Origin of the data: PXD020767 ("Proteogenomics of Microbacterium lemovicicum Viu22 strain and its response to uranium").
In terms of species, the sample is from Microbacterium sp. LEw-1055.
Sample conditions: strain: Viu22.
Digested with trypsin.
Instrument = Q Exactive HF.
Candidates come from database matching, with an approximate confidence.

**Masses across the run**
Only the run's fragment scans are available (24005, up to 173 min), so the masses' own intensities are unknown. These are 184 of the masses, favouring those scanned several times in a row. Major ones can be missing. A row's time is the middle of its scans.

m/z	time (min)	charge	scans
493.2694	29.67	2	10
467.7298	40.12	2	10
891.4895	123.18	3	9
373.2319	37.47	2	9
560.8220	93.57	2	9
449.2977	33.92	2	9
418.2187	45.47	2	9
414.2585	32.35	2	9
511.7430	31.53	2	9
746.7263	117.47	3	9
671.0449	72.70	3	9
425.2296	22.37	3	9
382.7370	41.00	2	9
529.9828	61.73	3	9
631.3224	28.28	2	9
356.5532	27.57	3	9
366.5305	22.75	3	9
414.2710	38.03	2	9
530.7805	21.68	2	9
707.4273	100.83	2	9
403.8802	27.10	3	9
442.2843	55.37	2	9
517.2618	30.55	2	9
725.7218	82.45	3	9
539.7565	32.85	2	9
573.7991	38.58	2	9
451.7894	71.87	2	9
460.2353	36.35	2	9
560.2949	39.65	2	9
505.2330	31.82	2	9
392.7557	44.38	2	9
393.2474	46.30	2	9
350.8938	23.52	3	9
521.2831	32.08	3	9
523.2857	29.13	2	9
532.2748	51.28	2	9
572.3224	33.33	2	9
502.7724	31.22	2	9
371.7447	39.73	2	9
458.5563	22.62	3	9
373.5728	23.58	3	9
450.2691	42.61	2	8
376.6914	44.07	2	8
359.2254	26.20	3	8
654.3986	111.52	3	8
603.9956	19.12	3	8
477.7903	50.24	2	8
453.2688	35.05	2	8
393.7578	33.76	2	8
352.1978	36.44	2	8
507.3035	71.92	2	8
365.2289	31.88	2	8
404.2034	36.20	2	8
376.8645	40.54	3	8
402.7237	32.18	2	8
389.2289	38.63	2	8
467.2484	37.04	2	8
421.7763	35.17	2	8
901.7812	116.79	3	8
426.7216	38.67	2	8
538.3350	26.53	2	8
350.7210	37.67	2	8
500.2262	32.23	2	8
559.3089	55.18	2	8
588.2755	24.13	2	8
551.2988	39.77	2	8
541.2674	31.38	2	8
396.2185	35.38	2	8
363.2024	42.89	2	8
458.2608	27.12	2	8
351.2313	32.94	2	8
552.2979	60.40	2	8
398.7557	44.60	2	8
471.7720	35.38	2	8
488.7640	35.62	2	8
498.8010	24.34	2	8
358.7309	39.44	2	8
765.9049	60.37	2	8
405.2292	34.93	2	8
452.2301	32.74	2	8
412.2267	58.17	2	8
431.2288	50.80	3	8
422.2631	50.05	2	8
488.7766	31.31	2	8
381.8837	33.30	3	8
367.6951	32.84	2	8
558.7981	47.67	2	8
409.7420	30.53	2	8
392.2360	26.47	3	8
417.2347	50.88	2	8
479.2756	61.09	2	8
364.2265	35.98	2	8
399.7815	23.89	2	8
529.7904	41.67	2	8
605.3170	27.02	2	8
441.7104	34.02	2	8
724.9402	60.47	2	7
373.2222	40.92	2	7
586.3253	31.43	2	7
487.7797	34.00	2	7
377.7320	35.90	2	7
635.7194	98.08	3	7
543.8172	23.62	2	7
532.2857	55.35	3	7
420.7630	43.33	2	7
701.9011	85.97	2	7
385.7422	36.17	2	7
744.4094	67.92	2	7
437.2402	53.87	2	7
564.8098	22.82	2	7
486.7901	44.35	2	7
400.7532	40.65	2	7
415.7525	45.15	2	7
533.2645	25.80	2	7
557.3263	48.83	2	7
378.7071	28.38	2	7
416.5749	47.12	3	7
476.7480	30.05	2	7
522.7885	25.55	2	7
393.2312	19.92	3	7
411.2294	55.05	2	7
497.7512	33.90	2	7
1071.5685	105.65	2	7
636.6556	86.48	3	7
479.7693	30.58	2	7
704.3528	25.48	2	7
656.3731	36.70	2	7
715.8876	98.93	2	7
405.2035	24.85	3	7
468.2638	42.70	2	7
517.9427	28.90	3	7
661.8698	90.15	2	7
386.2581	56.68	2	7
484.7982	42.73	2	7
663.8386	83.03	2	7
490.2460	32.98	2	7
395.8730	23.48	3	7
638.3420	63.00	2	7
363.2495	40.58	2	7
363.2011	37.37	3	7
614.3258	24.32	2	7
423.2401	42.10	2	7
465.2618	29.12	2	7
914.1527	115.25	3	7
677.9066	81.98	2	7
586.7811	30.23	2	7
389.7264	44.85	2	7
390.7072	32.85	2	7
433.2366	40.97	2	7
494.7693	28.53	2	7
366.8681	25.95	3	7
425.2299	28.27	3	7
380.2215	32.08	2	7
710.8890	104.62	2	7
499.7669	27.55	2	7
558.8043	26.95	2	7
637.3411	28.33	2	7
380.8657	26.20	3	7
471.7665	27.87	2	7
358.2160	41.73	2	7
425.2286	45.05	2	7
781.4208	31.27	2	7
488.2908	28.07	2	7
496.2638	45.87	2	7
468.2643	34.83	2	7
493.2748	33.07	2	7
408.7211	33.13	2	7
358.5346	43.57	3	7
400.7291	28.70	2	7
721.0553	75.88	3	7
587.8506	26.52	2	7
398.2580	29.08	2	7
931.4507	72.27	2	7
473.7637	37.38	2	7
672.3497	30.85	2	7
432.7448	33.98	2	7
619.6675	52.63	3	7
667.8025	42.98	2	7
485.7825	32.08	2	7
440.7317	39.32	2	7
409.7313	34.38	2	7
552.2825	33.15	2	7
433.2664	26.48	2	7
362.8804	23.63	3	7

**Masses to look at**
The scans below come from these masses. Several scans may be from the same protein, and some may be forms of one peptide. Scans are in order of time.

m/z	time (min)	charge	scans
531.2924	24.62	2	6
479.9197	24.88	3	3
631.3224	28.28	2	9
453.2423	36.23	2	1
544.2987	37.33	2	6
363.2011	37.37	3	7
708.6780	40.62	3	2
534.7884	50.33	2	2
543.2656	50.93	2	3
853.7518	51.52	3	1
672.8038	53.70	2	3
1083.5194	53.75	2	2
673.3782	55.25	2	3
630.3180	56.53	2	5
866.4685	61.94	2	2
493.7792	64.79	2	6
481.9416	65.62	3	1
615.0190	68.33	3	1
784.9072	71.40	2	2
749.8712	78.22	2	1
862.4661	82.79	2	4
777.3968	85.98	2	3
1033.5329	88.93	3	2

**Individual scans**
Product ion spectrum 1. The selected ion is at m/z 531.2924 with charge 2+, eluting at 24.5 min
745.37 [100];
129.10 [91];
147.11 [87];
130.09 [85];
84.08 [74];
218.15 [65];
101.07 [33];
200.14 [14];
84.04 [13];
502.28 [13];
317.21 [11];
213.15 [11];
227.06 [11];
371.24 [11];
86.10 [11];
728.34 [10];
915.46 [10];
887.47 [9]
Sequences that fit:
#1 RLTMQDVAK | 0.99
Source protein: Transcriptional regulatory protein PdtaR (NS220_00490, A0A147F1Q7, Microbacterium testaceum)
Explained peaks: [(745.37, "b6"), (129.10, "y1-H2O"), (147.11, "y1"), (130.09, "y1-NH3"), (84.08, "imm K-NH3"), (218.15, "y2"), (101.07, "imm Q"), (200.14, "y2-H2O"), (84.04, "imm Q-NH3"), (502.28, "b4"), (317.21, "y3"), (371.24, "b3"), (86.10, "imm L/I"), (728.34, "b6-NH3"), (915.46, "b8"), (887.47, "y8-H2O")]

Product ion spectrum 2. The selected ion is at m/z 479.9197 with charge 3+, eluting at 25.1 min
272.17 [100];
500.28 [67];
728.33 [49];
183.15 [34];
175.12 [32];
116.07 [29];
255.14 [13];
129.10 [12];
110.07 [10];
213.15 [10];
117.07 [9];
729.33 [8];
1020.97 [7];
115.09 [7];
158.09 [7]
Sequences that fit:
#1 SGQRPSDPIVEPR | 0.90
Explained peaks: [(272.17, "y2"), (500.28, "y4"), (728.33, "b7"), (175.12, "y1"), (255.14, "y2-NH3"), (117.07, "a2"), (158.09, "y1-NH3")]

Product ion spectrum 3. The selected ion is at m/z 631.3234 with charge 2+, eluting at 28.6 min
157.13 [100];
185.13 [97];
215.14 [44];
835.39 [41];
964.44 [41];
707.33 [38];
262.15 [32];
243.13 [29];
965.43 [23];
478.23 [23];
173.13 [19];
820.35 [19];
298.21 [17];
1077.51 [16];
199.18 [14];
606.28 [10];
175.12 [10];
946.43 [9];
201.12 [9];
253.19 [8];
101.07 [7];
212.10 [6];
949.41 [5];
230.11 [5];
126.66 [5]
Sequences that fit:
#1 ALLEQTQSESR | 0.99
Source protein: Small ribosomal subunit protein bS1 (rpsA, A0A147FBD4, Microbacterium testaceum)
Explained peaks: [(157.13, "a2"), (185.13, "b2"), (215.14, "int LE-CO"), (835.39, "y7"), (964.44, "y8"), (707.33, "y6"), (262.15, "y2"), (243.13, "int LE"), (478.23, "y4"), (298.21, "b3"), (606.28, "y5"), (175.12, "y1"), (946.43, "y8-H2O"), (101.07, "imm Q"), (212.10, "int QT-H2O"), (230.11, "int QT")]

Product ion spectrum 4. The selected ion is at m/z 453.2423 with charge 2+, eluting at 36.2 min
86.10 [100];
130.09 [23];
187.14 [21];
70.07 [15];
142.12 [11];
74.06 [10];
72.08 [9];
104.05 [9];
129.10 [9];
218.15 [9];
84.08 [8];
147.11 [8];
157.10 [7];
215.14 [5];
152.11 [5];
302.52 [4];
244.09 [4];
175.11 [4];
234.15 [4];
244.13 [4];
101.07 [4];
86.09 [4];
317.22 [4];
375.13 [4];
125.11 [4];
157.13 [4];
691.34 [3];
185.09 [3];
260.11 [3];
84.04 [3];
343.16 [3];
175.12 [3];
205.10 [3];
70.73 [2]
Relative to scan 1, the neutral mass is about 156.10 Da lighter. The peaks in common include scan 1's y1, y2 and y3. Moved by the same mass: that scan's b3 to 215.14 (b2 here).
Sequences that fit:
#1 LTMQDVAK | 0.95
Source protein: Transcriptional regulatory protein PdtaR (NS220_00490, A0A147F1Q7, Microbacterium testaceum)
Explained peaks: [(86.10, "imm L/I"), (130.09, "y1-NH3"), (187.14, "a2"), (74.06, "imm T"), (72.08, "imm V"), (104.05, "imm M"), (129.10, "y1-H2O"), (218.15, "y2"), (84.08, "imm K-NH3"), (147.11, "y1"), (215.14, "b2"), (244.09, "int QD"), (101.07, "imm Q"), (317.22, "y3"), (375.13, "int MQD"), (691.34, "y6"), (260.11, "int MQ"), (84.04, "imm Q-NH3"), (343.16, "int QDV")]

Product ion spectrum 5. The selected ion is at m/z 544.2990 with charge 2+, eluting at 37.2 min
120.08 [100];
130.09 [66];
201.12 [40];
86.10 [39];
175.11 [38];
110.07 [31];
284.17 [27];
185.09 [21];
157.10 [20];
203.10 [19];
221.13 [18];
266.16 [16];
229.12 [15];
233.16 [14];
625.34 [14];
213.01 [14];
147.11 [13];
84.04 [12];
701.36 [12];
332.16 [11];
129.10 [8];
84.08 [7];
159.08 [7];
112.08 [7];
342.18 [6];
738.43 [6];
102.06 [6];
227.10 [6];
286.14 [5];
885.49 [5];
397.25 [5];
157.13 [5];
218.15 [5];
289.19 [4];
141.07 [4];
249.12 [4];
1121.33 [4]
Sequences that fit:
#1 TTFLNNLHK | 0.99
Source protein: Small ribosomal subunit protein bS1 (rpsA, A0A147FBD4, Microbacterium testaceum)
Explained peaks: [(120.08, "imm F"), (130.09, "y1-NH3"), (86.10, "imm L/I"), (175.11, "a2"), (110.07, "imm H"), (284.17, "y2"), (185.09, "b2-H2O"), (203.10, "b2"), (221.13, "int TF-CO"), (266.16, "y2-H2O"), (625.34, "y5"), (147.11, "y1"), (332.16, "b3-H2O"), (129.10, "y1-H2O"), (84.08, "imm K-NH3"), (342.18, "int LNN"), (738.43, "y6"), (885.49, "y7"), (397.25, "y3"), (249.12, "int TF")]

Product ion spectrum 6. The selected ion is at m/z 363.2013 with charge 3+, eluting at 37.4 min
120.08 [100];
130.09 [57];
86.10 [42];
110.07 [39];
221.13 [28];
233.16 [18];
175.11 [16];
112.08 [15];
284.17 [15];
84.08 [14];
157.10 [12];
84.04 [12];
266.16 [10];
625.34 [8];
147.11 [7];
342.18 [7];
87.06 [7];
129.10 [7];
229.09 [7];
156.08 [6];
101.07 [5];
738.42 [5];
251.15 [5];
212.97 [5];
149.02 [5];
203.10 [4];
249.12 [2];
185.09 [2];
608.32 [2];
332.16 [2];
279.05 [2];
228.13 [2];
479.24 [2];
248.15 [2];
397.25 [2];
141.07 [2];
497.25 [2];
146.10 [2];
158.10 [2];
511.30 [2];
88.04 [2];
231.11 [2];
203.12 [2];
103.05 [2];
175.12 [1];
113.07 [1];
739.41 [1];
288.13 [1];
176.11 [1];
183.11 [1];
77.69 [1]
Same neutral mass as scan 5, at another charge and at about the same time. Recurring here: scan 5's b2, y1, y2, y3, y5 and y6.
Sequences that fit:
#1 TTFLNNLHK | 0.99
Source protein: Small ribosomal subunit protein bS1 (rpsA, A0A147FBD4, Microbacterium testaceum)
Explained peaks: [(120.08, "imm F"), (130.09, "y1-NH3"), (86.10, "imm L/I"), (110.07, "imm H"), (221.13, "int TF-CO"), (175.11, "a2"), (284.17, "y2"), (84.08, "imm K-NH3"), (266.16, "y2-H2O"), (625.34, "y5"), (147.11, "y1"), (342.18, "int LNN"), (87.06, "imm N"), (129.10, "y1-H2O"), (229.09, "int NN"), (738.42, "y6"), (251.15, "int LH"), (203.10, "b2"), (249.12, "int TF"), (185.09, "b2-H2O"), (608.32, "y5-NH3"), (332.16, "b3-H2O"), (228.13, "int LN"), (479.24, "int NNLH"), (397.25, "y3"), (511.30, "y4"), (231.11, "int TF-H2O")]

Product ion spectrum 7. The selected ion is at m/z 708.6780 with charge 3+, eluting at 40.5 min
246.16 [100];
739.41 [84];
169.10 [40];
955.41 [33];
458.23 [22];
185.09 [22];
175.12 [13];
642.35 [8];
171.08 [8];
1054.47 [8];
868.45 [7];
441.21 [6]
Sequences that fit:
#1 STSTHPTENVTTEPALPDAR | 0.90
Explained peaks: [(246.16, "y2"), (739.41, "y7"), (169.10, "int PA"), (955.41, "b9"), (458.23, "y4"), (175.12, "y1"), (642.35, "y6"), (171.08, "b2-H2O"), (1054.47, "b10"), (868.45, "y8"), (441.21, "y4-NH3")]

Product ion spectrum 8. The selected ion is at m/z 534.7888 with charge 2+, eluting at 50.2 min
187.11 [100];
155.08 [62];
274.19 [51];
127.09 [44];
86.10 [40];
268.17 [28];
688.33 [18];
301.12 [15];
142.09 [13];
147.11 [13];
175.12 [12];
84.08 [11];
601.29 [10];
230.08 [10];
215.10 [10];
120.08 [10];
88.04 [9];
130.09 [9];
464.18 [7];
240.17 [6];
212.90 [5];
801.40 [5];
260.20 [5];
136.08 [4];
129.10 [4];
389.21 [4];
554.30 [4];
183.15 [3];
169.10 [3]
Sequences that fit:
#1 GPLISPDDVR | 0.99
Explained peaks: [(187.11, "int DV-CO"), (155.08, "b2"), (274.19, "y2"), (127.09, "a2"), (86.10, "imm L/I"), (268.17, "b3"), (688.33, "y6"), (175.12, "y1"), (601.29, "y5"), (215.10, "int DV"), (88.04, "imm D"), (240.17, "a3"), (801.40, "y7"), (389.21, "y3")]

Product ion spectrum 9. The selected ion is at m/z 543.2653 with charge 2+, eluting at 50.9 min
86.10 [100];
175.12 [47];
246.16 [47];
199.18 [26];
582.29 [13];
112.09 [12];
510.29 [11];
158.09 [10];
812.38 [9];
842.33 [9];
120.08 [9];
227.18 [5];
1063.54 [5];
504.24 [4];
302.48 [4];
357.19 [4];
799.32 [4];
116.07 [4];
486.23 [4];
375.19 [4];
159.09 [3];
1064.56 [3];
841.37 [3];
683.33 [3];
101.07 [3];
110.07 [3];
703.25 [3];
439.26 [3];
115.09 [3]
Sequences that fit: no reliable match

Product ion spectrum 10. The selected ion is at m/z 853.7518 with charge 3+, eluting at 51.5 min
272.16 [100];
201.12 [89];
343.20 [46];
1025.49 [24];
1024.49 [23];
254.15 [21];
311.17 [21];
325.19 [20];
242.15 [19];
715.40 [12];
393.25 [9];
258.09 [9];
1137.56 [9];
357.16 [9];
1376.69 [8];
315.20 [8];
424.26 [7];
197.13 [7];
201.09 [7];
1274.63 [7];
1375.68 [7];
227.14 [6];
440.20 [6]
Sequences that fit:
#1 SIAAVAEGEPC(+57.02)VTHIGHDGAGHFVK | 0.90
Explained peaks: [(272.16, "b3"), (201.12, "b2"), (343.20, "b4"), (1025.49, "y10 M+1"), (1024.49, "y10"), (254.15, "b3-H2O"), (325.19, "b4-H2O"), (242.15, "int AAV"), (715.40, "y7"), (393.25, "y3"), (1137.56, "y11"), (357.16, "int PC(+57.02)V"), (315.20, "a4"), (424.26, "b5-H2O"), (197.13, "y3^2"), (201.09, "int AE"), (1274.63, "y12"), (1375.68, "y13")]

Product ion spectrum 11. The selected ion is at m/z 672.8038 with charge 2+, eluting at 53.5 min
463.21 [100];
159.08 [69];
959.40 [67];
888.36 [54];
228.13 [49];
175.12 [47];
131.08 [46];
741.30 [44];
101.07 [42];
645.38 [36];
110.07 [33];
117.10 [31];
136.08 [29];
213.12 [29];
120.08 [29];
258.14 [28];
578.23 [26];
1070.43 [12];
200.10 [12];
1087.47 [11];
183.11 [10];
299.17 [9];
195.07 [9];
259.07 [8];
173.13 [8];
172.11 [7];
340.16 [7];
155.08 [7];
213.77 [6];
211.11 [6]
Sequences that fit:
#1 SAVQAFYDAGC(+57.02)R | 0.99
Explained peaks: [(463.21, "y4"), (159.08, "b2"), (959.40, "y8"), (888.36, "y7"), (228.13, "int VQ"), (175.12, "y1"), (131.08, "a2"), (741.30, "y6"), (101.07, "imm Q"), (136.08, "imm Y"), (120.08, "imm F"), (258.14, "b3"), (578.23, "y5"), (1070.43, "y9-NH3"), (200.10, "int QA"), (1087.47, "y9"), (299.17, "int AVQ"), (172.11, "int QA-CO")]

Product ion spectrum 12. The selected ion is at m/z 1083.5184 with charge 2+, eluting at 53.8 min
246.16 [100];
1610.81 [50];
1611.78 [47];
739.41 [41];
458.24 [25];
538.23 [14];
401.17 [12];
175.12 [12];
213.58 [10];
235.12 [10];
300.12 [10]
Relative to scan 7, the neutral mass is about 42.01 Da heavier. The peaks in common include scan 7's y1, y2, y4 and y7.
Sequences that fit:
#1 (+42.01)-STSTHPTENVTTEPALPDAR | 0.90
Explained peaks: [(246.16, "y2"), (1610.81, "y15"), (739.41, "y7"), (458.24, "y4"), (538.23, "b5-H2O"), (401.17, "b4-H2O"), (175.12, "y1"), (235.12, "int HP"), (300.12, "b3-H2O")]

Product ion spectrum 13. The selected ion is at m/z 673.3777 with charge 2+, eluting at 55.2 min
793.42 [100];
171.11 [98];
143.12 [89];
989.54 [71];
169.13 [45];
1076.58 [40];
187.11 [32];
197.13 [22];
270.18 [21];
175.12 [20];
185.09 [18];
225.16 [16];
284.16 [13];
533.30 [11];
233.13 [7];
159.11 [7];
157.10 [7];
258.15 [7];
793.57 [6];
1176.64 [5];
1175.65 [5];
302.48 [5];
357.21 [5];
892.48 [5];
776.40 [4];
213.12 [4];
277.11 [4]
Sequences that fit:
#1 AVVSPVPYSTVAR | 0.99
Explained peaks: [(793.42, "y7"), (171.11, "b2"), (143.12, "a2"), (989.54, "y9"), (169.13, "int PV-CO"), (1076.58, "y10"), (187.11, "int VS"), (197.13, "int PV"), (270.18, "b3"), (175.12, "y1"), (185.09, "int SP"), (284.16, "int VSP"), (533.30, "y5"), (159.11, "int VS-CO"), (157.10, "int SP-CO"), (1176.64, "y11 M+1"), (1175.65, "y11"), (357.21, "b4"), (892.48, "y8"), (776.40, "y7-NH3")]

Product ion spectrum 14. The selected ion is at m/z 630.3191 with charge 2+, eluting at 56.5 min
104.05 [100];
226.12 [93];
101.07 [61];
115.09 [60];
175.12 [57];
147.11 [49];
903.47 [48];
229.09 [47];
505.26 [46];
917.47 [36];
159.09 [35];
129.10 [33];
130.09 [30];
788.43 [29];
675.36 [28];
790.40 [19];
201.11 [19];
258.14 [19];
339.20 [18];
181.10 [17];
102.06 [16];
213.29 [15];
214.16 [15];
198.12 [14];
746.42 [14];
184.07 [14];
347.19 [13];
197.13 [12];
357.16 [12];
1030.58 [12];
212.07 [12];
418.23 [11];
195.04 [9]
Sequences that fit:
#1 MPQLDGISAAEK | 0.99
Source protein: Transcriptional regulatory protein PdtaR (NS220_00490, A0A147F1Q7, Microbacterium testaceum)
Explained peaks: [(104.05, "imm M"), (101.07, "imm Q"), (147.11, "y1"), (903.47, "y9"), (505.26, "y5"), (129.10, "y1-H2O"), (130.09, "y1-NH3"), (675.36, "y7"), (790.40, "y8"), (201.11, "a2"), (258.14, "y2-H2O"), (339.20, "int PQL"), (102.06, "imm E"), (347.19, "y3"), (357.16, "b3"), (418.23, "y4")]

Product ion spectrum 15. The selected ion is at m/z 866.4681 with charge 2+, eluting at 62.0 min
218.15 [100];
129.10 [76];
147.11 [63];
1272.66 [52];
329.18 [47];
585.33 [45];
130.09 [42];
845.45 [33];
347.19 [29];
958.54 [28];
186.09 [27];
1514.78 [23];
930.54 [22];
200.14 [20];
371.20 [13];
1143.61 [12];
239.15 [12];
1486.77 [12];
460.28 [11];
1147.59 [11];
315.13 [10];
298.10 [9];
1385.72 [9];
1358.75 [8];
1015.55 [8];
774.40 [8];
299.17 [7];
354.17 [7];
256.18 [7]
Sequences that fit:
#1 VRDLTPYLGQEIEAK | 0.99
Source protein: Small ribosomal subunit protein bS1 (rpsA, A0A147FBD4, Microbacterium testaceum)
Explained peaks: [(218.15, "y2"), (129.10, "y1-H2O"), (147.11, "y1"), (1272.66, "b11"), (329.18, "y3-H2O"), (585.33, "b5"), (130.09, "y1-NH3"), (845.45, "b7"), (347.19, "y3"), (958.54, "b8"), (186.09, "int GQ"), (1514.78, "b13"), (930.54, "a8"), (200.14, "y2-H2O"), (371.20, "b3"), (1143.61, "b10"), (239.15, "b2-NH3"), (460.28, "y4"), (1147.59, "y10"), (315.13, "int GQE"), (1385.72, "b12"), (1015.55, "b9"), (774.40, "y7"), (299.17, "int LGQ"), (354.17, "b3-NH3"), (256.18, "b2")]

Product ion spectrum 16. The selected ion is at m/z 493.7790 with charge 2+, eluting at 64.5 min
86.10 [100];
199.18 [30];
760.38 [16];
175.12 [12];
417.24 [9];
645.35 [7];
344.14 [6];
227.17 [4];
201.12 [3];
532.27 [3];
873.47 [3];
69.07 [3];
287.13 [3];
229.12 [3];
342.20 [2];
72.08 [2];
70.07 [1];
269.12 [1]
Sequences that fit:
#1 IIDIDLER | 0.99
Source protein: Small ribosomal subunit protein bS1 (rpsA, A0A147FBD4, Microbacterium testaceum)
Explained peaks: [(86.10, "imm L/I"), (199.18, "a2"), (760.38, "y6"), (175.12, "y1"), (417.24, "y3"), (645.35, "y5"), (344.14, "int DID"), (227.17, "b2"), (201.12, "int ID-CO"), (532.27, "y4"), (873.47, "y7"), (287.13, "y2-NH3"), (229.12, "int ID"), (342.20, "b3")]

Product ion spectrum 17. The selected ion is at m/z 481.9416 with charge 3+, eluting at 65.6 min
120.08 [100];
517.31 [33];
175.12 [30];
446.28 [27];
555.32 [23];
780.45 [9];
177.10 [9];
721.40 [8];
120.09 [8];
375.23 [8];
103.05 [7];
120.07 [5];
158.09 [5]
Sequences that fit:
#1 LRDLGPAGFAASLR | 0.99
Explained peaks: [(120.08, "imm F"), (517.31, "y5"), (175.12, "y1"), (446.28, "y4"), (555.32, "b5"), (780.45, "b8"), (721.40, "y7"), (375.23, "y3"), (158.09, "y1-NH3")]

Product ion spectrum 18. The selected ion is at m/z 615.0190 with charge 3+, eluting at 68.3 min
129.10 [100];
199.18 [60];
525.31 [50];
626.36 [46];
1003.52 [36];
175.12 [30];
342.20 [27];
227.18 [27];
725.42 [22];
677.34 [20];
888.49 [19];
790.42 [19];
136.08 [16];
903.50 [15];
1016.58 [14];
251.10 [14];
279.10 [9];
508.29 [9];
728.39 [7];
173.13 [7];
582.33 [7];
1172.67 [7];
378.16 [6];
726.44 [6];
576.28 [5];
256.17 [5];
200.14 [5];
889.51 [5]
Sequences that fit:
#1 AKAETGLGVLLITHYTR | 0.99
Explained peaks: [(175.12, "y1"), (677.34, "y5"), (790.42, "y6"), (136.08, "imm Y"), (903.50, "y7"), (1016.58, "y8"), (728.39, "b8"), (1172.67, "y10"), (576.28, "y4"), (200.14, "b2")]
Likely interfering peptide: LLDYVTPPGVR (2+, m/z 615.35): b2 227.18, b3 342.20, y5 525.31, y6 626.36, y7 725.42, y8 888.49, y9 1003.52

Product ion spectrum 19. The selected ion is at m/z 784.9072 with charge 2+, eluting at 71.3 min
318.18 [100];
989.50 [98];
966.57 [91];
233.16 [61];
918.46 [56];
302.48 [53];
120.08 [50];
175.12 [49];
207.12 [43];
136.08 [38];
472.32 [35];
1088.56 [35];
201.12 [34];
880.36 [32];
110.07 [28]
Sequences that fit:
#1 LFGYVASGVVANESR | 0.90
Explained peaks: [(318.18, "b3"), (989.50, "y10"), (233.16, "a2"), (918.46, "y9"), (120.08, "imm F"), (175.12, "y1"), (136.08, "imm Y"), (1088.56, "y11")]

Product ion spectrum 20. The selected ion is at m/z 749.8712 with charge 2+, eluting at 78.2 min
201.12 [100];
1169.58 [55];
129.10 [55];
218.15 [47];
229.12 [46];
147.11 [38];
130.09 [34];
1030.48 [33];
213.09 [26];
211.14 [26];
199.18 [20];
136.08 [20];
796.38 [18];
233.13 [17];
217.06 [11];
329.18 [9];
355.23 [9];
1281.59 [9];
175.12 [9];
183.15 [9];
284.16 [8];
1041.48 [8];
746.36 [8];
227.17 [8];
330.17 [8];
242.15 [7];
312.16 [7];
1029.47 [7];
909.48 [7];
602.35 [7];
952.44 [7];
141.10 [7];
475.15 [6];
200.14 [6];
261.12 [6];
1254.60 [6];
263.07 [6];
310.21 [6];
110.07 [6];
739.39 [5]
Against scan 15, this peptide measures about 233.19 Da lighter. Recurring here: scan 15's y1 and y2. Shifted by that mass: that scan's b13 to 1281.59 (b11 here).
Sequences that fit:
#1 DLTPYLGQEIEAK, carrying a sodium ion in place of a proton (+21.982 Da) at an undetermined site | 0.90
Source protein: Small ribosomal subunit protein bS1 (rpsA, A0A147FBD4, Microbacterium testaceum)
Explained peaks: [(201.12, "a2"), (1169.58, "y10"), (129.10, "y1-H2O"), (218.15, "y2"), (229.12, "b2"), (147.11, "y1"), (130.09, "y1-NH3"), (136.08, "imm Y"), (796.38, "y7"), (233.13, "int PY-CO"), (329.18, "y3-H2O"), (1281.59, "b11"), (330.17, "b3"), (312.16, "b3-H2O"), (909.48, "y8"), (200.14, "y2-H2O"), (261.12, "int PY")]

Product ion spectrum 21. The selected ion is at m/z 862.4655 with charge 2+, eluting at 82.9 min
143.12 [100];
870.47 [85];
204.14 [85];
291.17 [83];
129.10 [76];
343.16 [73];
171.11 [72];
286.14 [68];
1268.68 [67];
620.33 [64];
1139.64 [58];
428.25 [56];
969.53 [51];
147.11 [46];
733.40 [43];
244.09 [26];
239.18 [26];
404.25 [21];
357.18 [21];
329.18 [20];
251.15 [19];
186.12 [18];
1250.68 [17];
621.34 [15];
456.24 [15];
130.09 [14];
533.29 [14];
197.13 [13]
Sequences that fit:
#1 VADGIEGLVHISELSGK | 0.99
Source protein: Small ribosomal subunit protein bS1 (rpsA, A0A147FBD4, Microbacterium testaceum)
Explained peaks: [(143.12, "a2"), (870.47, "y8"), (204.14, "y2"), (291.17, "y3"), (129.10, "y1-H2O"), (343.16, "b4"), (171.11, "b2"), (286.14, "b3"), (1268.68, "y12"), (620.33, "y6"), (1139.64, "y11"), (428.25, "a5"), (969.53, "y9"), (147.11, "y1"), (733.40, "y7"), (244.09, "int ADG"), (404.25, "y4"), (357.18, "int ADGI"), (251.15, "int HI"), (186.12, "y2-H2O"), (1250.68, "y12-H2O"), (456.24, "b5"), (130.09, "y1-NH3"), (533.29, "y5")]

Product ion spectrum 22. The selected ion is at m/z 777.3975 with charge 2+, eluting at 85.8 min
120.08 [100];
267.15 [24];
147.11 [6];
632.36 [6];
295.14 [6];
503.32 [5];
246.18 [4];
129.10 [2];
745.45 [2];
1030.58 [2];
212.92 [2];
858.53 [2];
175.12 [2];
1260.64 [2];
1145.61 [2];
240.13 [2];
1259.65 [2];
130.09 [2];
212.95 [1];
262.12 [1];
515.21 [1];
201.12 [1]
Sequences that fit:
#1 FFNDGDLIEGTVVK | 0.99
Source protein: Small ribosomal subunit protein bS1 (rpsA, A0A147FBD4, Microbacterium testaceum)
Explained peaks: [(120.08, "imm F"), (267.15, "a2"), (147.11, "y1"), (632.36, "y6"), (295.14, "b2"), (503.32, "y5"), (246.18, "y2"), (129.10, "y1-H2O"), (745.45, "y7"), (1030.58, "y10"), (858.53, "y8"), (1145.61, "y11"), (1259.65, "y12"), (130.09, "y1-NH3"), (262.12, "int FN"), (201.12, "int TV")]

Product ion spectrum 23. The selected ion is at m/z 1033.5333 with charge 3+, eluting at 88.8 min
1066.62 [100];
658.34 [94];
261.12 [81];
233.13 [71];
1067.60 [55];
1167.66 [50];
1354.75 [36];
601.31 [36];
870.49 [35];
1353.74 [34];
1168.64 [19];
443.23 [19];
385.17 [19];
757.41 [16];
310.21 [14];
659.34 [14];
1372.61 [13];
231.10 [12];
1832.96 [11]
Sequences that fit:
#1 ETPTADQKLDDGTPYISVTPVLVGPEEVK | 0.90
Explained peaks: [(1066.62, "y10"), (658.34, "y6"), (261.12, "int PY"), (233.13, "int PY-CO"), (1167.66, "y11"), (1354.75, "y13 M+1"), (601.31, "y5"), (870.49, "y8"), (1353.74, "y13"), (385.17, "int PTAD"), (757.41, "y7"), (310.21, "int PVL"), (1372.61, "b13"), (231.10, "b2")]

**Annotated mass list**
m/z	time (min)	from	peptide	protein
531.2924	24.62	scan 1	RLTMQDVAK	Transcriptional regulatory protein PdtaR (A0A147F1Q7)
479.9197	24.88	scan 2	SGQRPSDPIVEPR	-
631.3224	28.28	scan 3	ALLEQTQSESR	rpsA
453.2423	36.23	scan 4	LTMQDVAK	Transcriptional regulatory protein PdtaR (A0A147F1Q7)
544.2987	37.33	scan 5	TTFLNNLHK	rpsA
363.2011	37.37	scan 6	TTFLNNLHK	rpsA
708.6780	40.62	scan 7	STSTHPTENVTTEPALPDAR	-
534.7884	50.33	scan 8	GPLISPDDVR	-
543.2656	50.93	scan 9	unknown	-
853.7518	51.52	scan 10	SIAAVAEGEPC(+57.02)VTHIGHDGAGHFVK	-
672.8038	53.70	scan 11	SAVQAFYDAGC(+57.02)R	-
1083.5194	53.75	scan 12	(+42.01)-STSTHPTENVTTEPALPDAR	-
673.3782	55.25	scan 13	AVVSPVPYSTVAR	-
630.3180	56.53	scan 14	MPQLDGISAAEK	Transcriptional regulatory protein PdtaR (A0A147F1Q7)
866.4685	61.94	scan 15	VRDLTPYLGQEIEAK	rpsA
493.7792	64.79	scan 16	IIDIDLER	rpsA
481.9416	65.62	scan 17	LRDLGPAGFAASLR	-
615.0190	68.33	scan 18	AKAETGLGVLLITHYTR	-
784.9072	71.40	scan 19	LFGYVASGVVANESR	-
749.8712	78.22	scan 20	DLTPYLGQEIEAK with a sodium ion in place of a proton (+21.982 Da) (unlocalised)	rpsA
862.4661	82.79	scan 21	VADGIEGLVHISELSGK	rpsA
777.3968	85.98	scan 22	FFNDGDLIEGTVVK	rpsA
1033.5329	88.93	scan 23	ETPTADQKLDDGTPYISVTPVLVGPEEVK	-

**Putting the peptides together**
- Scans 1, 4 and 14: 3 peptides of Transcriptional regulatory protein PdtaR (NS220_00490, A0A147F1Q7, Microbacterium testaceum). These scans cover residues 70-81 and 187-195 of its 206 residues.
- Scans 3, 5, 6, 15, 16, 20, 21 and 22: 7 peptides of Small ribosomal subunit protein bS1 (rpsA, A0A147FBD4, Microbacterium testaceum). These scans cover residues 34-47, 160-174, 191-210, 315-331 and 350-357 of its 484 residues.